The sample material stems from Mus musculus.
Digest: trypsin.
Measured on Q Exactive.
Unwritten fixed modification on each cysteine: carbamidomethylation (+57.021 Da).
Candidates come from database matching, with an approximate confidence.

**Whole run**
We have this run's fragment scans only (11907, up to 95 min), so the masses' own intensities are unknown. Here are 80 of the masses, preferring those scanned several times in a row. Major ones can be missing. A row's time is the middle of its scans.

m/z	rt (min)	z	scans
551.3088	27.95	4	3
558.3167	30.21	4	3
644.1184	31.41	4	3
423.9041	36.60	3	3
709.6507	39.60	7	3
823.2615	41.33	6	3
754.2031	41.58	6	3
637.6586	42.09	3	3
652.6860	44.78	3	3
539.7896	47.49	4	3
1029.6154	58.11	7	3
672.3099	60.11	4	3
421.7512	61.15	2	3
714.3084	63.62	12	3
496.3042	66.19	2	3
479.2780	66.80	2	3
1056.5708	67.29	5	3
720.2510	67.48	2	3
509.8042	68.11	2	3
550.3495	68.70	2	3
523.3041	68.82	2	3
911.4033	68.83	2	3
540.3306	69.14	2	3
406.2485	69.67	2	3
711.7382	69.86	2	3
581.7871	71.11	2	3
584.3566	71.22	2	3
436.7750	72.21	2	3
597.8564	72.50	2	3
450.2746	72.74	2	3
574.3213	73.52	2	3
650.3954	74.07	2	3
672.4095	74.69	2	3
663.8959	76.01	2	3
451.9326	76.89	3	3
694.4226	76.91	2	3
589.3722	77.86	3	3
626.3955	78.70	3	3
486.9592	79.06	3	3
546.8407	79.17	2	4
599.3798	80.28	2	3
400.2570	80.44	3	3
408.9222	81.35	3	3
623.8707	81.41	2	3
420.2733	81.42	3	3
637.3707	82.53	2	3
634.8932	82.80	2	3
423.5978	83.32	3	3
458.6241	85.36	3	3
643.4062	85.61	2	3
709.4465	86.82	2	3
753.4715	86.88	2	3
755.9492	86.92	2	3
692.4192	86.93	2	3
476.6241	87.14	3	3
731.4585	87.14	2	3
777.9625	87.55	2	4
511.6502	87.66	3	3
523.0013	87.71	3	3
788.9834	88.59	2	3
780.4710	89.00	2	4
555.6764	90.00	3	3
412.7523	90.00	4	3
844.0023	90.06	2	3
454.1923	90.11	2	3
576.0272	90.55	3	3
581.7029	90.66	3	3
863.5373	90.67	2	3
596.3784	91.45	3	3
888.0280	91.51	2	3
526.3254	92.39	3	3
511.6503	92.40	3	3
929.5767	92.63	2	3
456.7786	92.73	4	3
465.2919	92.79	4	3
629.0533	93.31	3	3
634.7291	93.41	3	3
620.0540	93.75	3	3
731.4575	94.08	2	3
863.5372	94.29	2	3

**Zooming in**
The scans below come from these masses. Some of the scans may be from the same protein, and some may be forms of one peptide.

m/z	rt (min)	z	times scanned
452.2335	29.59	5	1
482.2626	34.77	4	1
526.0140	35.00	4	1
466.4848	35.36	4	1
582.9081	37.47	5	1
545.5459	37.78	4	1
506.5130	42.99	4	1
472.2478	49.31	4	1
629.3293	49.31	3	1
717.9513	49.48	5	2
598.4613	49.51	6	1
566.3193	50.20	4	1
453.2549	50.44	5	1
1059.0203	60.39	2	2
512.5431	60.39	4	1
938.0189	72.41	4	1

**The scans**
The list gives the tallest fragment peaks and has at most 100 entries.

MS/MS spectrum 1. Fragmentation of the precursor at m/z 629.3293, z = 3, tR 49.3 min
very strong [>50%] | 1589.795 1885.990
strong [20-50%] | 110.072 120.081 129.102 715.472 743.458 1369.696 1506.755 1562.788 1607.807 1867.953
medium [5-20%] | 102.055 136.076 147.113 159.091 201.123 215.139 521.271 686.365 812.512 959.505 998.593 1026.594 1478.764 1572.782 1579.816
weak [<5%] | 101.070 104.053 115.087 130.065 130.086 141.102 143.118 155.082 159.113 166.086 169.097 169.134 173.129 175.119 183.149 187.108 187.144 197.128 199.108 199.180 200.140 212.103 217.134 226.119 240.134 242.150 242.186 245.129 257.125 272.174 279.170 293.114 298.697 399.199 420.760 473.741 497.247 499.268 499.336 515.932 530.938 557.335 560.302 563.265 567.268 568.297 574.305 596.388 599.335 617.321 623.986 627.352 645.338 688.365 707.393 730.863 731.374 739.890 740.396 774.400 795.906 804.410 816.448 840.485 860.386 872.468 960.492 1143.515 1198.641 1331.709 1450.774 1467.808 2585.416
Peak assignments:
* 166.086 = y1 +F
* 279.170 = y2 +L
* 860.386 = y8
* 1143.515 = y10 +PW
* 499.336 = b4
* 596.388 = b5 +P
* 298.697 = b5^2
* 743.458 = b6 +F
* 420.760 = b7^2 +P
* 1026.594 = b8 +W
* 1198.641 = b10 +GD
* 1369.696 = b12 +GN
* 1506.755 = b13 +H
* 1607.807 = b14 +T
* 804.410 = b14^2
* 499.268 = y4-H2O
* 563.265 = y10-H2O^2
* 1589.795 = b14-H2O
* 795.906 = b14-NH3^2
* 998.593 = a8
* 1478.764 = a13
* 1579.816 = a14
* 110.072 = imm(H)
* 120.081 = imm(F)
* 159.091 = imm(W)
Call: IRTKPFPWGDGNHTLF (strong, 95%)

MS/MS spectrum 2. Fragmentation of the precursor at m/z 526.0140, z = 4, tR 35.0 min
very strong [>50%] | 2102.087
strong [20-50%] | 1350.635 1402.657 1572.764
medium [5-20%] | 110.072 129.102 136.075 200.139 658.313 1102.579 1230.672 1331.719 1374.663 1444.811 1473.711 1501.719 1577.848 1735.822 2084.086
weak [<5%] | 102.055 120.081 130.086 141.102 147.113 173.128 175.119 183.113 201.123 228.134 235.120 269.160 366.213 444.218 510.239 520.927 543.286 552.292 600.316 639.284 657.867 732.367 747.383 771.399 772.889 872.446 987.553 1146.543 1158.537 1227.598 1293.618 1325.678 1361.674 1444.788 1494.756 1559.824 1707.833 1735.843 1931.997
Peak assignments:
* 269.160 = y2 +HL
* 366.213 = y3 +P
* 600.316 = y5 +AY
* 510.239 = b4
* 639.284 = b5 +E
* 1158.537 = b9
* 1402.657 = b11 +PF
* 1501.719 = b12 +V
* 1572.764 = b13 +A
* 1735.822 = b14 +Y
* 1374.663 = a11
* 1707.833 = a14
* 102.055 = imm(E)
* 110.072 = imm(H)
* 120.081 = imm(F)
* 136.075 = imm(Y)
Call: SRHEEHERPPFVAYPHL (very strong, 99%)

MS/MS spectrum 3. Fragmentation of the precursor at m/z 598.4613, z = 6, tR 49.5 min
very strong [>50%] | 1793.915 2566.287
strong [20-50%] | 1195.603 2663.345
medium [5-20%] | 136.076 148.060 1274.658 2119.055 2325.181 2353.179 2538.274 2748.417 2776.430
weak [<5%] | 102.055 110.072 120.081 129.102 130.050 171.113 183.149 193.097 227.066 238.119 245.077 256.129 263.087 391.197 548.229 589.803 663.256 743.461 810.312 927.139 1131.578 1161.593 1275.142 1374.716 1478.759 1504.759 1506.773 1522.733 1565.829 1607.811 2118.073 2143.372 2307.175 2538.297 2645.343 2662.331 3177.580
Relative to scan 1, the neutral mass is about 1699.76 Da heavier. Shared peaks include that scan's b6, b13 and b14.
Peak assignments:
* 148.060 = y1 +E
* 263.087 = y2 +D
* 810.312 = y7
* 743.461 = b6
* 1506.773 = b13
* 1607.811 = b14 +T
* 2119.055 = b18
* 2353.179 = b20 +PH
* 2566.287 = b22 +VN
* 2663.345 = b23 +P
* 2776.430 = b24 +L
* 130.050 = y1-H2O
* 245.077 = y2-H2O
* 1274.658 = b22-H2O^2
* 1275.142 = b22-NH3^2
* 2645.343 = b23-H2O
* 1478.759 = b26-H2O^2
* 3177.580 = b28-NH3
* 2325.181 = a20
* 2538.297 = a22
* 2748.417 = a24
* 238.119 = int PTG-H2O
* 256.129 = int PTG
* 102.055 = imm(E)
* 110.072 = imm(H)
* 120.081 = imm(F)
* 136.076 = imm(Y)
Call: IRTKPFPWGDGNHTLFHNPHVNPLPTGYEDE (strong, 90%)

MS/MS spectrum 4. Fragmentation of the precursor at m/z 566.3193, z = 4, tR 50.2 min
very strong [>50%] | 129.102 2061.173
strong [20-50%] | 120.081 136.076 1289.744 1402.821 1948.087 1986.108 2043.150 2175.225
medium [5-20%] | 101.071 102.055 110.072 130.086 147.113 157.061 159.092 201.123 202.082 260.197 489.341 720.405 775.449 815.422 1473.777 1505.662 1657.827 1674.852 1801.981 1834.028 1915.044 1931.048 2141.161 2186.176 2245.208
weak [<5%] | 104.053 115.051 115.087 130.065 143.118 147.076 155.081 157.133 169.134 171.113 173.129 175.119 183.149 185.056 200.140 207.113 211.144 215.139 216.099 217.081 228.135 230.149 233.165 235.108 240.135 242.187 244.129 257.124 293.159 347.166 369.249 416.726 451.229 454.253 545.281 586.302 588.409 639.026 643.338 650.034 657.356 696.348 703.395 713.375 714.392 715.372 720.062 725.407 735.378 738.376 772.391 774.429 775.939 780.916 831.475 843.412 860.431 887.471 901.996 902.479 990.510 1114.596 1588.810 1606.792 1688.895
Peak assignments:
* 147.113 = y1 +K
* 260.197 = y2 +L
* 489.341 = y4 +TK
* 588.409 = y5 +V
* 1289.744 = y10
* 1402.821 = y11 +L
* 775.449 = y12^2 +F
* 1948.087 = y15 +NRQ
* 650.034 = y15^3
* 2061.173 = y16 +L
* 2175.225 = y17 +N
* 202.082 = b2 +SN
* 293.159 = b5^2 +LNR
* 713.375 = b6 +Q
* 860.431 = b7 +F
* 1674.852 = b13
* 887.471 = b14^2 +V
* 129.102 = y1-H2O
* 130.086 = y1-NH3
* 242.187 = y2-H2O
* 1931.048 = y15-NH3
* 2043.150 = y16-H2O
* 185.056 = b2-NH3
* 696.348 = b6-NH3
* 843.412 = b7-NH3
* 1657.827 = b13-NH3
* 173.129 = int VT-CO
* 200.140 = int NL-CO
* 201.123 = int VT
* 228.135 = int NL
* 230.149 = int TK
* 101.071 = imm(Q)
* 120.081 = imm(F)
* 159.092 = imm(W)
Call: SNLNRQFLFRPWDVTKLK (very strong, 99%)

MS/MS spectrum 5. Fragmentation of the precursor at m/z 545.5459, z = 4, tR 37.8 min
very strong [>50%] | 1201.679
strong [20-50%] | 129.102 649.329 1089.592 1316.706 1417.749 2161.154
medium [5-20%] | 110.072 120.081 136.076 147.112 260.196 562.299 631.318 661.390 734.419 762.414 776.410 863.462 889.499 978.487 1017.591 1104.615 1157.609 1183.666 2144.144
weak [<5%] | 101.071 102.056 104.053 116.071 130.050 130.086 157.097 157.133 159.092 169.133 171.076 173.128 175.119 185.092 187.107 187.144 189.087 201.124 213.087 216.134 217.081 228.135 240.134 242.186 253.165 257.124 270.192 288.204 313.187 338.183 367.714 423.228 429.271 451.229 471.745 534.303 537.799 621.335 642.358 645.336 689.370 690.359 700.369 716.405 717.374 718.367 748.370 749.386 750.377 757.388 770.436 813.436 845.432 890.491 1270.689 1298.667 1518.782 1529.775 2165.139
Peak assignments:
* 147.112 = y1 +K
* 260.196 = y2 +L
* 661.390 = y6
* 776.410 = y7 +D
* 889.499 = y8 +L
* 1017.591 = y9 +K
* 1104.615 = y10 +S
* 1201.679 = y11 +P
* 1316.706 = y12 +D
* 1417.749 = y13 +T
* 689.370 = y18^3
* 270.192 = b2 +IR
* 562.299 = b4 +YE
* 649.329 = b5 +S
* 762.414 = b6 +L
* 863.462 = b7 +T
* 978.487 = b8 +D
* 1518.782 = b13
* 129.102 = y1-H2O
* 130.086 = y1-NH3
* 242.186 = y2-H2O
* 1183.666 = y11-H2O
* 700.369 = y13-H2O^2
* 253.165 = b2-NH3
* 631.318 = b5-H2O
* 423.228 = b7-H2O^2
* 534.303 = a4
* 621.335 = a5
* 734.419 = a6
* 157.097 = int PS-CO
* 173.128 = int SL-CO
* 185.092 = int PS
* 189.087 = int ES-CO
* 201.124 = int SL
* 213.087 = int DP
* 216.134 = int SK
* 217.081 = int ES
* 313.187 = int PSK
* 102.056 = imm(E)
* 136.076 = imm(Y)
Call: IRYESLTDPSKLDSGKELK (very strong, 99%)

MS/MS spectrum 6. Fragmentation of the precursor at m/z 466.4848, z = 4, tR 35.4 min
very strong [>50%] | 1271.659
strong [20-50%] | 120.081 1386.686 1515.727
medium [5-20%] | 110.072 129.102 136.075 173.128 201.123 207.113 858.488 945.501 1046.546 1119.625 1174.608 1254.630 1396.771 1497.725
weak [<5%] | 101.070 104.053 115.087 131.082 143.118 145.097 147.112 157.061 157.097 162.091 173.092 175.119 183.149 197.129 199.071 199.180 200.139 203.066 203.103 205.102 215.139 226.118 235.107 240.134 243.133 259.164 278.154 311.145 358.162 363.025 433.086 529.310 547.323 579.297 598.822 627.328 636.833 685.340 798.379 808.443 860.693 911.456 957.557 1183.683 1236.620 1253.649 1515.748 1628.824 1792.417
Peak assignments:
* 175.119 = y1 +R
* 808.443 = y6
* 945.501 = y7 +H
* 1046.546 = y8 +T
* 1174.608 = y9 +Q
* 1271.659 = y10 +P
* 1386.686 = y11 +D
* 1515.727 = y12 +E
* 1628.824 = y13 +L
* 235.107 = b2 +FS
* 579.297 = y9-NH3^2
* 1253.649 = y10-H2O
* 1254.630 = y10-NH3
* 627.328 = y10-H2O^2
* 685.340 = y11-NH3^2
* 1497.725 = y12-H2O
* 207.113 = a2
* 173.128 = int SL-CO
* 201.123 = int SL
* 215.139 = int LE-CO
* 226.118 = int PQ
* 243.133 = int LE
* 358.162 = int LED
* 101.070 = imm(Q)
* 110.072 = imm(H)
* 120.081 = imm(F)
* 136.075 = imm(Y)
Call: FSLEDPQTHSNRIYR (very strong, 99%)

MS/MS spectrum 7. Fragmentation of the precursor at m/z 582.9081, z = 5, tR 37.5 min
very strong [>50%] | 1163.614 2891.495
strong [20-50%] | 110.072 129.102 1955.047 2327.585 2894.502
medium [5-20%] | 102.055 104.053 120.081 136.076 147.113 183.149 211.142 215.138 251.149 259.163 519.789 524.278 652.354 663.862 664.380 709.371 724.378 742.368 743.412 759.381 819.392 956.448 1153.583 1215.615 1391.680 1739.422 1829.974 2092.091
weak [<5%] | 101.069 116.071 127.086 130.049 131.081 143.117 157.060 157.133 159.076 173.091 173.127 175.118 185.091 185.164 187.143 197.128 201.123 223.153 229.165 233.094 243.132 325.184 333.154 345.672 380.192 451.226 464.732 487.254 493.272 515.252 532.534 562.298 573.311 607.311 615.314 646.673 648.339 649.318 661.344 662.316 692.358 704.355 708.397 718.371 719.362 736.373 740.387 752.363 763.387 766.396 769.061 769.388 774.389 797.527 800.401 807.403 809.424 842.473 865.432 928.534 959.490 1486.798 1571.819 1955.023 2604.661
Peak assignments:
* 147.113 = y1 +K
* 345.672 = y6^2
* 708.397 = y12^2
* 1955.047 = y17
* 652.354 = y17^3
* 736.373 = y19^3 +DH
* 251.149 = b2 +HL
* 380.192 = b3 +E
* 493.272 = b4 +I
* 607.311 = b5 +N
* 704.355 = b6 +P
* 819.392 = b7 +D
* 956.448 = b8 +H
* 2092.091 = b18
* 129.102 = y1-H2O
* 487.254 = y4-NH3
* 223.153 = a2
* 101.069 = imm(Q)
* 102.055 = imm(E)
* 110.072 = imm(H)
Call: HLEINPDHPIVETLRQKAEADKNDK (strong, 90%)

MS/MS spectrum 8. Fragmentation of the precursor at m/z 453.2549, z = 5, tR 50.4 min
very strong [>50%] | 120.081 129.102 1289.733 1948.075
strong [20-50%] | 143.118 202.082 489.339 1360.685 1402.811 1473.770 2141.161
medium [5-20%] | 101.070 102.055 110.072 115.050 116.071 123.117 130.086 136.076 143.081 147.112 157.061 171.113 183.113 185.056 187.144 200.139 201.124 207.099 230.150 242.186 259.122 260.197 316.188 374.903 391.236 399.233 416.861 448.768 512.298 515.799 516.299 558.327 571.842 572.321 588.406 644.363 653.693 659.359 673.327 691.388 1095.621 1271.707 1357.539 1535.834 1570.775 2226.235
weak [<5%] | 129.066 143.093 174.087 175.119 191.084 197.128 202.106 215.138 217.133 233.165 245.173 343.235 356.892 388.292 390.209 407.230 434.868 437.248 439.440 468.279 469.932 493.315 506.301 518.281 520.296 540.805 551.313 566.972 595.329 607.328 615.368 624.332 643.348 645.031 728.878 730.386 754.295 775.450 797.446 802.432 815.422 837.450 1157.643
The same neutral mass as scan 4, in a different charge state and at about the same time. The peaks in common include that scan's y1, y2, y4, y5, y10, y11, y12^2 and y15.
Peak assignments:
* 147.112 = y1 +K
* 260.197 = y2 +L
* 388.292 = y3 +K
* 489.339 = y4 +T
* 245.173 = y4^2
* 588.406 = y5 +V
* 571.842 = y9^2
* 1289.733 = y10 +F
* 1402.811 = y11 +L
* 468.279 = y11^3
* 775.450 = y12^2 +F
* 1948.075 = y15 +NRQ
* 202.082 = b2 +SN
* 129.102 = y1-H2O
* 130.086 = y1-NH3
* 242.186 = y2-H2O
* 1271.707 = y10-H2O
* 185.056 = b2-NH3
* 174.087 = a2
* 343.235 = int TKL
* 101.070 = imm(Q)
* 120.081 = imm(F)
Call: SNLNRQFLFRPWDVTKLK (very strong, 99%)

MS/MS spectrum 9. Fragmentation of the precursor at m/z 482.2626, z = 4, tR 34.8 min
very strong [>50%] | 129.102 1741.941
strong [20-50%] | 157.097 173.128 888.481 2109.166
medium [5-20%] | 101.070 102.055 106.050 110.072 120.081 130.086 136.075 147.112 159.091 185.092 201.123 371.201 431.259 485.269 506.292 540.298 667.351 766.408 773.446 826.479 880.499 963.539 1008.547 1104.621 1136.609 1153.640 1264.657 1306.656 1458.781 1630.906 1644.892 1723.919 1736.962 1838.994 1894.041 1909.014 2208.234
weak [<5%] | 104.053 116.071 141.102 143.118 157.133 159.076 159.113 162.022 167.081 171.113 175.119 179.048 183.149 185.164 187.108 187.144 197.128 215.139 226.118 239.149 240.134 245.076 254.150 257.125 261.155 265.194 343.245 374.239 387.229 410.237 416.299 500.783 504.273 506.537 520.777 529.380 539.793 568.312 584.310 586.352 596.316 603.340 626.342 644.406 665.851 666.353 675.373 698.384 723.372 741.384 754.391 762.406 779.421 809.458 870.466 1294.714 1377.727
Peak assignments:
* 147.112 = y1 +K
* 416.299 = y3 +IR
* 529.380 = y4 +L
* 265.194 = y4^2
* 644.406 = y5 +D
* 773.446 = y6 +E
* 387.229 = y6^2
* 888.481 = y7 +D
* 665.851 = y11^2
* 1458.781 = y12 +K
* 1644.892 = y14 +SV
* 1741.941 = y15 +P
* 1838.994 = y16 +P
* 185.092 = b2 +SP
* 129.102 = y1-H2O
* 130.086 = y1-NH3
* 870.466 = y7-H2O
* 1723.919 = y15-H2O
* 167.081 = b2-H2O
* 157.097 = a2
* 254.150 = a3
* 371.201 = int KQN
* 101.070 = imm(Q)
* 102.055 = imm(E)
Call: SPPSVKQNSLDEDLIRK (very strong, 99%)

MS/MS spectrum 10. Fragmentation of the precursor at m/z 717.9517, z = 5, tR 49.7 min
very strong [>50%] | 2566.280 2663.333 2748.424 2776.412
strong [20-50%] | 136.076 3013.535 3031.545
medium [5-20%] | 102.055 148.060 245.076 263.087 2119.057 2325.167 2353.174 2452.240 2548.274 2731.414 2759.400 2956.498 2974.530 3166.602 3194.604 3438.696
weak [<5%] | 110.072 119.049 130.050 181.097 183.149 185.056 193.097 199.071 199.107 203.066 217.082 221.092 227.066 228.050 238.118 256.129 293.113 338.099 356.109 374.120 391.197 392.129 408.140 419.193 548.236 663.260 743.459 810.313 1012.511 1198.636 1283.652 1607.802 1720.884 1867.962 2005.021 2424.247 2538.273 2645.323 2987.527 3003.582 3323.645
The same neutral mass as scan 3, at another charge and at about the same time. Shared peaks include that scan's b18, b20, b22, b23, b24, y1, y2 and y7.
Peak assignments:
* 148.060 = y1 +E
* 263.087 = y2 +D
* 392.129 = y3 +E
* 810.313 = y7
* 743.459 = b6
* 1198.636 = b10
* 1607.802 = b14
* 1720.884 = b15 +L
* 1867.962 = b16 +F
* 2005.021 = b17 +H
* 2119.057 = b18 +N
* 2353.174 = b20 +PH
* 2452.240 = b21 +V
* 2566.280 = b22 +N
* 1283.652 = b22^2
* 2663.333 = b23 +P
* 2776.412 = b24 +L
* 2974.530 = b26 +PT
* 3031.545 = b27 +G
* 3194.604 = b28 +Y
* 3323.645 = b29 +E
* 3438.696 = b30 +D
* 130.050 = y1-H2O
* 245.076 = y2-H2O
* 374.120 = y3-H2O
* 2548.274 = b22-H2O
* 2645.323 = b23-H2O
* 2759.400 = b24-NH3
* 2956.498 = b26-H2O
* 3013.535 = b27-H2O
* 2325.167 = a20
* 2424.247 = a21
* 2538.273 = a22
* 2748.424 = a24
* 3166.602 = a28
* 181.097 = int PT-H2O
* 193.097 = int GY-CO
* 199.107 = int PT
* 221.092 = int GY
* 238.118 = int PTG-H2O
* 256.129 = int PTG
* 293.113 = int YE
* 408.140 = int YED
* 419.193 = int PTGY
* 548.236 = int PTGYE
* 663.260 = int PTGYED
* 102.055 = imm(E)
* 110.072 = imm(H)
* 136.076 = imm(Y)
Call: IRTKPFPWGDGNHTLFHNPHVNPLPTGYEDE (very strong, 99%)

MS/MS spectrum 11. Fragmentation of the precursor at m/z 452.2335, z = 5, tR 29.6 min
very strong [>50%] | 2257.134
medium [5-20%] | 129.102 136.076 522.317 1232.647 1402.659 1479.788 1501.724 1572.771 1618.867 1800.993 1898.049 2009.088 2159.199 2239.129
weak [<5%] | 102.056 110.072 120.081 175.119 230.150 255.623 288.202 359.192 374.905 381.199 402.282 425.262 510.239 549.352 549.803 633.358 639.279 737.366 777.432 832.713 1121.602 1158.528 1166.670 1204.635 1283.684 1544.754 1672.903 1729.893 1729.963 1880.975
Compared with scan 2, the neutral mass is about 156.10 Da heavier. Recurring here: scan 2's b4, b5, b9, b11, b12 and b13. Shifted by that mass: that scan's y2 to 425.262 (y3 here), y3 to 522.317 (y4 here).
Peak assignments:
* 175.119 = y1 +R
* 288.202 = y2 +L
* 425.262 = y3 +H
* 522.317 = y4 +P
* 1618.867 = y13
* 381.199 = b3 +SRH
* 510.239 = b4 +E
* 255.623 = b4^2
* 639.279 = b5 +E
* 1158.528 = b9
* 1402.659 = b11 +PF
* 1501.724 = b12 +V
* 1572.771 = b13 +A
* 1729.893 = y14-H2O
* 2257.134 = precursor
* 102.056 = imm(E)
* 110.072 = imm(H)
* 120.081 = imm(F)
* 136.076 = imm(Y)
Call: SRHEEHERPPFVAYPHLR (very strong, 99%)

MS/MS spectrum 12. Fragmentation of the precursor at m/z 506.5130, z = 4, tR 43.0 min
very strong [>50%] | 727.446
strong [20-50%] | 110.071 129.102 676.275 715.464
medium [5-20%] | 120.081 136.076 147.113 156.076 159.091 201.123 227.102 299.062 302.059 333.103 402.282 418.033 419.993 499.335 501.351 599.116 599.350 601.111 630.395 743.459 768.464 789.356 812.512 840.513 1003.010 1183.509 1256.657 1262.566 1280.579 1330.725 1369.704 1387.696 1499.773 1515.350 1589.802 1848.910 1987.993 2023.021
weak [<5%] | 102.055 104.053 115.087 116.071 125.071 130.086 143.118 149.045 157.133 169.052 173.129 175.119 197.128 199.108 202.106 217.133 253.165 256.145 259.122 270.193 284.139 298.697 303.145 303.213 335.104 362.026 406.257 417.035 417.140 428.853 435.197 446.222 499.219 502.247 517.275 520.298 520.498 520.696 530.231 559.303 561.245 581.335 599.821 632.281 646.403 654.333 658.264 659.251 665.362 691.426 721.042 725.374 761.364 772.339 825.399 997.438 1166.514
Relative to scan 1, the neutral mass is about 137.06 Da heavier. Shared peaks include scan 1's b4, b5^2, b6 and b12. Shifted by that mass: scan 1's y1 to 303.145 (y2 here), y8 to 997.438 (y9 here), y10 to 1280.579 (y11 here).
Peak assignments:
* 156.076 = y1 +H
* 303.145 = y2 +F
* 517.275 = y4 +TL
* 654.333 = y5 +H
* 825.399 = y7 +GN
* 997.438 = y9 +GD
* 1280.579 = y11 +PW
* 270.193 = b2 +IR
* 499.335 = b4 +TK
* 298.697 = b5^2 +P
* 743.459 = b6 +F
* 840.513 = b7 +P
* 599.821 = b10^2 +WGD
* 1369.704 = b12 +GN
* 1262.566 = y11-H2O
* 632.281 = y11-NH3^2
* 253.165 = b2-NH3
* 1589.802 = b14-H2O
* 715.464 = a6
* 812.512 = a7
* 2023.021 = precursor
* 110.071 = imm(H)
* 120.081 = imm(F)
* 159.091 = imm(W)
Call: IRTKPFPWGDGNHTLFH (very strong, 99%)

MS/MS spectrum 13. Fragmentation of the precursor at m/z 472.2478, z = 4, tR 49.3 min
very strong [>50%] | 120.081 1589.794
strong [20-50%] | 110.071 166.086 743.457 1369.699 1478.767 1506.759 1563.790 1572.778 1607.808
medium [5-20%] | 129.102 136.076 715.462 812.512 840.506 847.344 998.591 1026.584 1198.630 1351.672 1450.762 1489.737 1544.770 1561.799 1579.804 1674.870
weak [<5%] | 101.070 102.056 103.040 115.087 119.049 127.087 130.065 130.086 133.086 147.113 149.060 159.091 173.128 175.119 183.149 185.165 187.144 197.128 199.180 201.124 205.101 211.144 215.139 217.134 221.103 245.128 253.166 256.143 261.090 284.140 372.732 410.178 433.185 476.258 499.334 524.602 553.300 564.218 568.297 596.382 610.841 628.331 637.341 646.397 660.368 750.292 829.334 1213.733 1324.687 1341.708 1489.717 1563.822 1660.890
The same neutral mass as scan 1, at another charge and at about the same time. The peaks in common include scan 1's b5, b6, b8, b10, b12, b13, b14 and y1.
Peak assignments:
* 166.086 = y1 +F
* 499.334 = b4
* 596.382 = b5 +P
* 743.457 = b6 +F
* 840.506 = b7 +P
* 1026.584 = b8 +W
* 1198.630 = b10 +GD
* 628.331 = b11^2 +G
* 1369.699 = b12 +N
* 1506.759 = b13 +H
* 1607.808 = b14 +T
* 253.166 = b2-NH3
* 127.087 = b2-NH3^2
* 1351.672 = b12-H2O
* 1489.737 = b13-NH3
* 1589.794 = b14-H2O
* 715.462 = a6
* 812.512 = a7
* 998.591 = a8
* 1341.708 = a12
* 1478.767 = a13
* 1579.804 = a14
* 187.144 = int TL-CO
* 197.128 = int TL-H2O
* 215.139 = int TL
* 217.134 = int PF-CO
* 245.128 = int PF
* 256.143 = int PW-CO
* 284.140 = int PW
* 410.178 = int GNHT
* 110.071 = imm(H)
* 120.081 = imm(F)
* 159.091 = imm(W)
Call: IRTKPFPWGDGNHTLF (very strong, 99%)

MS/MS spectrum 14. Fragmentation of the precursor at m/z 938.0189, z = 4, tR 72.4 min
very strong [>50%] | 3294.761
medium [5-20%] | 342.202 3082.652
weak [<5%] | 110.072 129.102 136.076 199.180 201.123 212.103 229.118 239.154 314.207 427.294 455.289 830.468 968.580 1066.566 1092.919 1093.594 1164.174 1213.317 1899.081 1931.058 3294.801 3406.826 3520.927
Peak assignments:
* 830.468 = y8
* 1931.058 = y19
* 1066.566 = y30^3
* 3294.761 = y31 +P
* 3520.927 = y33 +II
* 229.118 = b2 +ID
* 342.202 = b3 +I
* 455.289 = b4 +I
* 129.102 = y1-H2O
* 201.123 = a2
* 314.207 = a3
* 427.294 = a4
* 212.103 = int PN
Call: IDIIPNPQERTLTLVDTGIGMTKADLINNLGTIAK (weak, 60%)

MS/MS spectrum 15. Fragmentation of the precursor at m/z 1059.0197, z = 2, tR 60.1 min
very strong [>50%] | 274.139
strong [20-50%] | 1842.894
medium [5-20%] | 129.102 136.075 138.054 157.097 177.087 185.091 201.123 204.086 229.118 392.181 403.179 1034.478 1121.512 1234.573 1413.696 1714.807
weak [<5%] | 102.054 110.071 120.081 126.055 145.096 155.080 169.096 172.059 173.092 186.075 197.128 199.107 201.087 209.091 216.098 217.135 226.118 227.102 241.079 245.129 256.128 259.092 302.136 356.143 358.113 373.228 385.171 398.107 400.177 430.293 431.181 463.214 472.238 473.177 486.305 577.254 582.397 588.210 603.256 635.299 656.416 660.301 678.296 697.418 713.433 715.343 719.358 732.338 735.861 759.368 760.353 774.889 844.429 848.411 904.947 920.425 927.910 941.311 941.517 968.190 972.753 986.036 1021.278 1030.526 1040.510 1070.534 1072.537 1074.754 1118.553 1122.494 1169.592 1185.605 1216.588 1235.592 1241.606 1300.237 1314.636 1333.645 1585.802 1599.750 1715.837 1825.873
Peak assignments:
* 177.087 = y2 +SA
* 274.139 = y3 +P
* 403.179 = y4 +E
* 603.256 = y6 +AE
* 245.129 = b2 +MI
* 373.228 = b3 +K
* 486.305 = b4 +L
* 656.416 = b6 +GL
* 713.433 = b7 +G
* 1185.605 = b11
* 1314.636 = b12 +E
* 1413.696 = b13 +V
* 1585.802 = b15 +TA
* 256.128 = y3-H2O
* 385.171 = y4-H2O
* 1825.873 = b17-H2O
* 217.135 = a2
* 356.143 = int EEP
* 102.054 = imm(E)
Call: MIKLGLGIDEDEVTAEEPSA (very strong, 99%)

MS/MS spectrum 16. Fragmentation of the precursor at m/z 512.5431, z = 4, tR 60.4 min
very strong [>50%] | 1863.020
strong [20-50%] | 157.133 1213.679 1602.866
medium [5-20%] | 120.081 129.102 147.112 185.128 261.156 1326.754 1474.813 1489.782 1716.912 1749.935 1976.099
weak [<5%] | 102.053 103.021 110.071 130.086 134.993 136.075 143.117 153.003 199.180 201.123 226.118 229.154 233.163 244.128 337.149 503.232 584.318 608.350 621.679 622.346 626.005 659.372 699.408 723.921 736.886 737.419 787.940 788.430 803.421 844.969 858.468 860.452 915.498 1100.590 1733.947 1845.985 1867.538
Peak assignments:
* 147.112 = y1 +K
* 261.156 = y2 +N
* 1489.782 = y12
* 1602.866 = y13 +I
* 1749.935 = y14 +F
* 1863.020 = y15 +L
* 621.679 = y15^3
* 1976.099 = y16 +L
* 659.372 = y16^3
* 185.128 = b2 +AL
* 699.408 = b12^2
* 129.102 = y1-H2O
* 130.086 = y1-NH3
* 244.128 = y2-NH3
* 736.886 = y12-NH3^2
* 1845.985 = y15-NH3
* 157.133 = a2
* 102.053 = imm(E)
* 120.081 = imm(F)
Call: ALLFIPRRAPFDLFENK (very strong, 99%)

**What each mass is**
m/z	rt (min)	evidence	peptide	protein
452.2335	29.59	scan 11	SRHEEHERPPFVAYPHLR	Cox6a1
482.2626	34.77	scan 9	SPPSVKQNSLDEDLIRK	Uba1
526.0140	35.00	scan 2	SRHEEHERPPFVAYPHL	Cox6a1
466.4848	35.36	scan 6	FSLEDPQTHSNRIYR	Hsp90ab1
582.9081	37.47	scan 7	HLEINPDHPIVETLRQKAEADKNDK	Hsp90ab1
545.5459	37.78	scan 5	IRYESLTDPSKLDSGKELK	Hsp90ab1
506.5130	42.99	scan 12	IRTKPFPWGDGNHTLFH	Cox6a1
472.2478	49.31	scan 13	IRTKPFPWGDGNHTLF	Cox6a1
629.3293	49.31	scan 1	IRTKPFPWGDGNHTLF	Cox6a1
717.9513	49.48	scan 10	IRTKPFPWGDGNHTLFHNPHVNPLPTGYEDE	Cox6a1
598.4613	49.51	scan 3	IRTKPFPWGDGNHTLFHNPHVNPLPTGYEDE	Cox6a1
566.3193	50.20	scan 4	SNLNRQFLFRPWDVTKLK	Uba1
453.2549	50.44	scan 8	SNLNRQFLFRPWDVTKLK	Uba1
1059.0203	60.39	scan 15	MIKLGLGIDEDEVTAEEPSA	Hsp90ab1
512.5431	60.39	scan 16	ALLFIPRRAPFDLFENK	Hsp90ab1
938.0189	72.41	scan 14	IDIIPNPQERTLTLVDTGIGMTKADLINNLGTIAK (uncertain)	Hsp90ab1, if the peptide is right

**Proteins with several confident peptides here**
- Scans 1, 2, 3, 10, 11, 12 and 13: 5 peptides of Cytochrome c oxidase subunit 6A1, mitochondrial (Cox6a1, P43024). These scans cover residues 63-111 of its 111 residues.
- Scans 4, 8 and 9: 2 peptides of Ubiquitin-like modifier-activating enzyme 1 (Uba1, Q02053). These scans cover residues 369-385 and 511-528 of its 1058 residues.
- Scans 5, 6, 7, 15 and 16: 5 peptides of Heat shock protein HSP 90-beta (Hsp90ab1, P11499). These scans cover residues 54-72, 331-347, 625-649 and 668-702 of its 724 residues. Scan 14 may belong here too.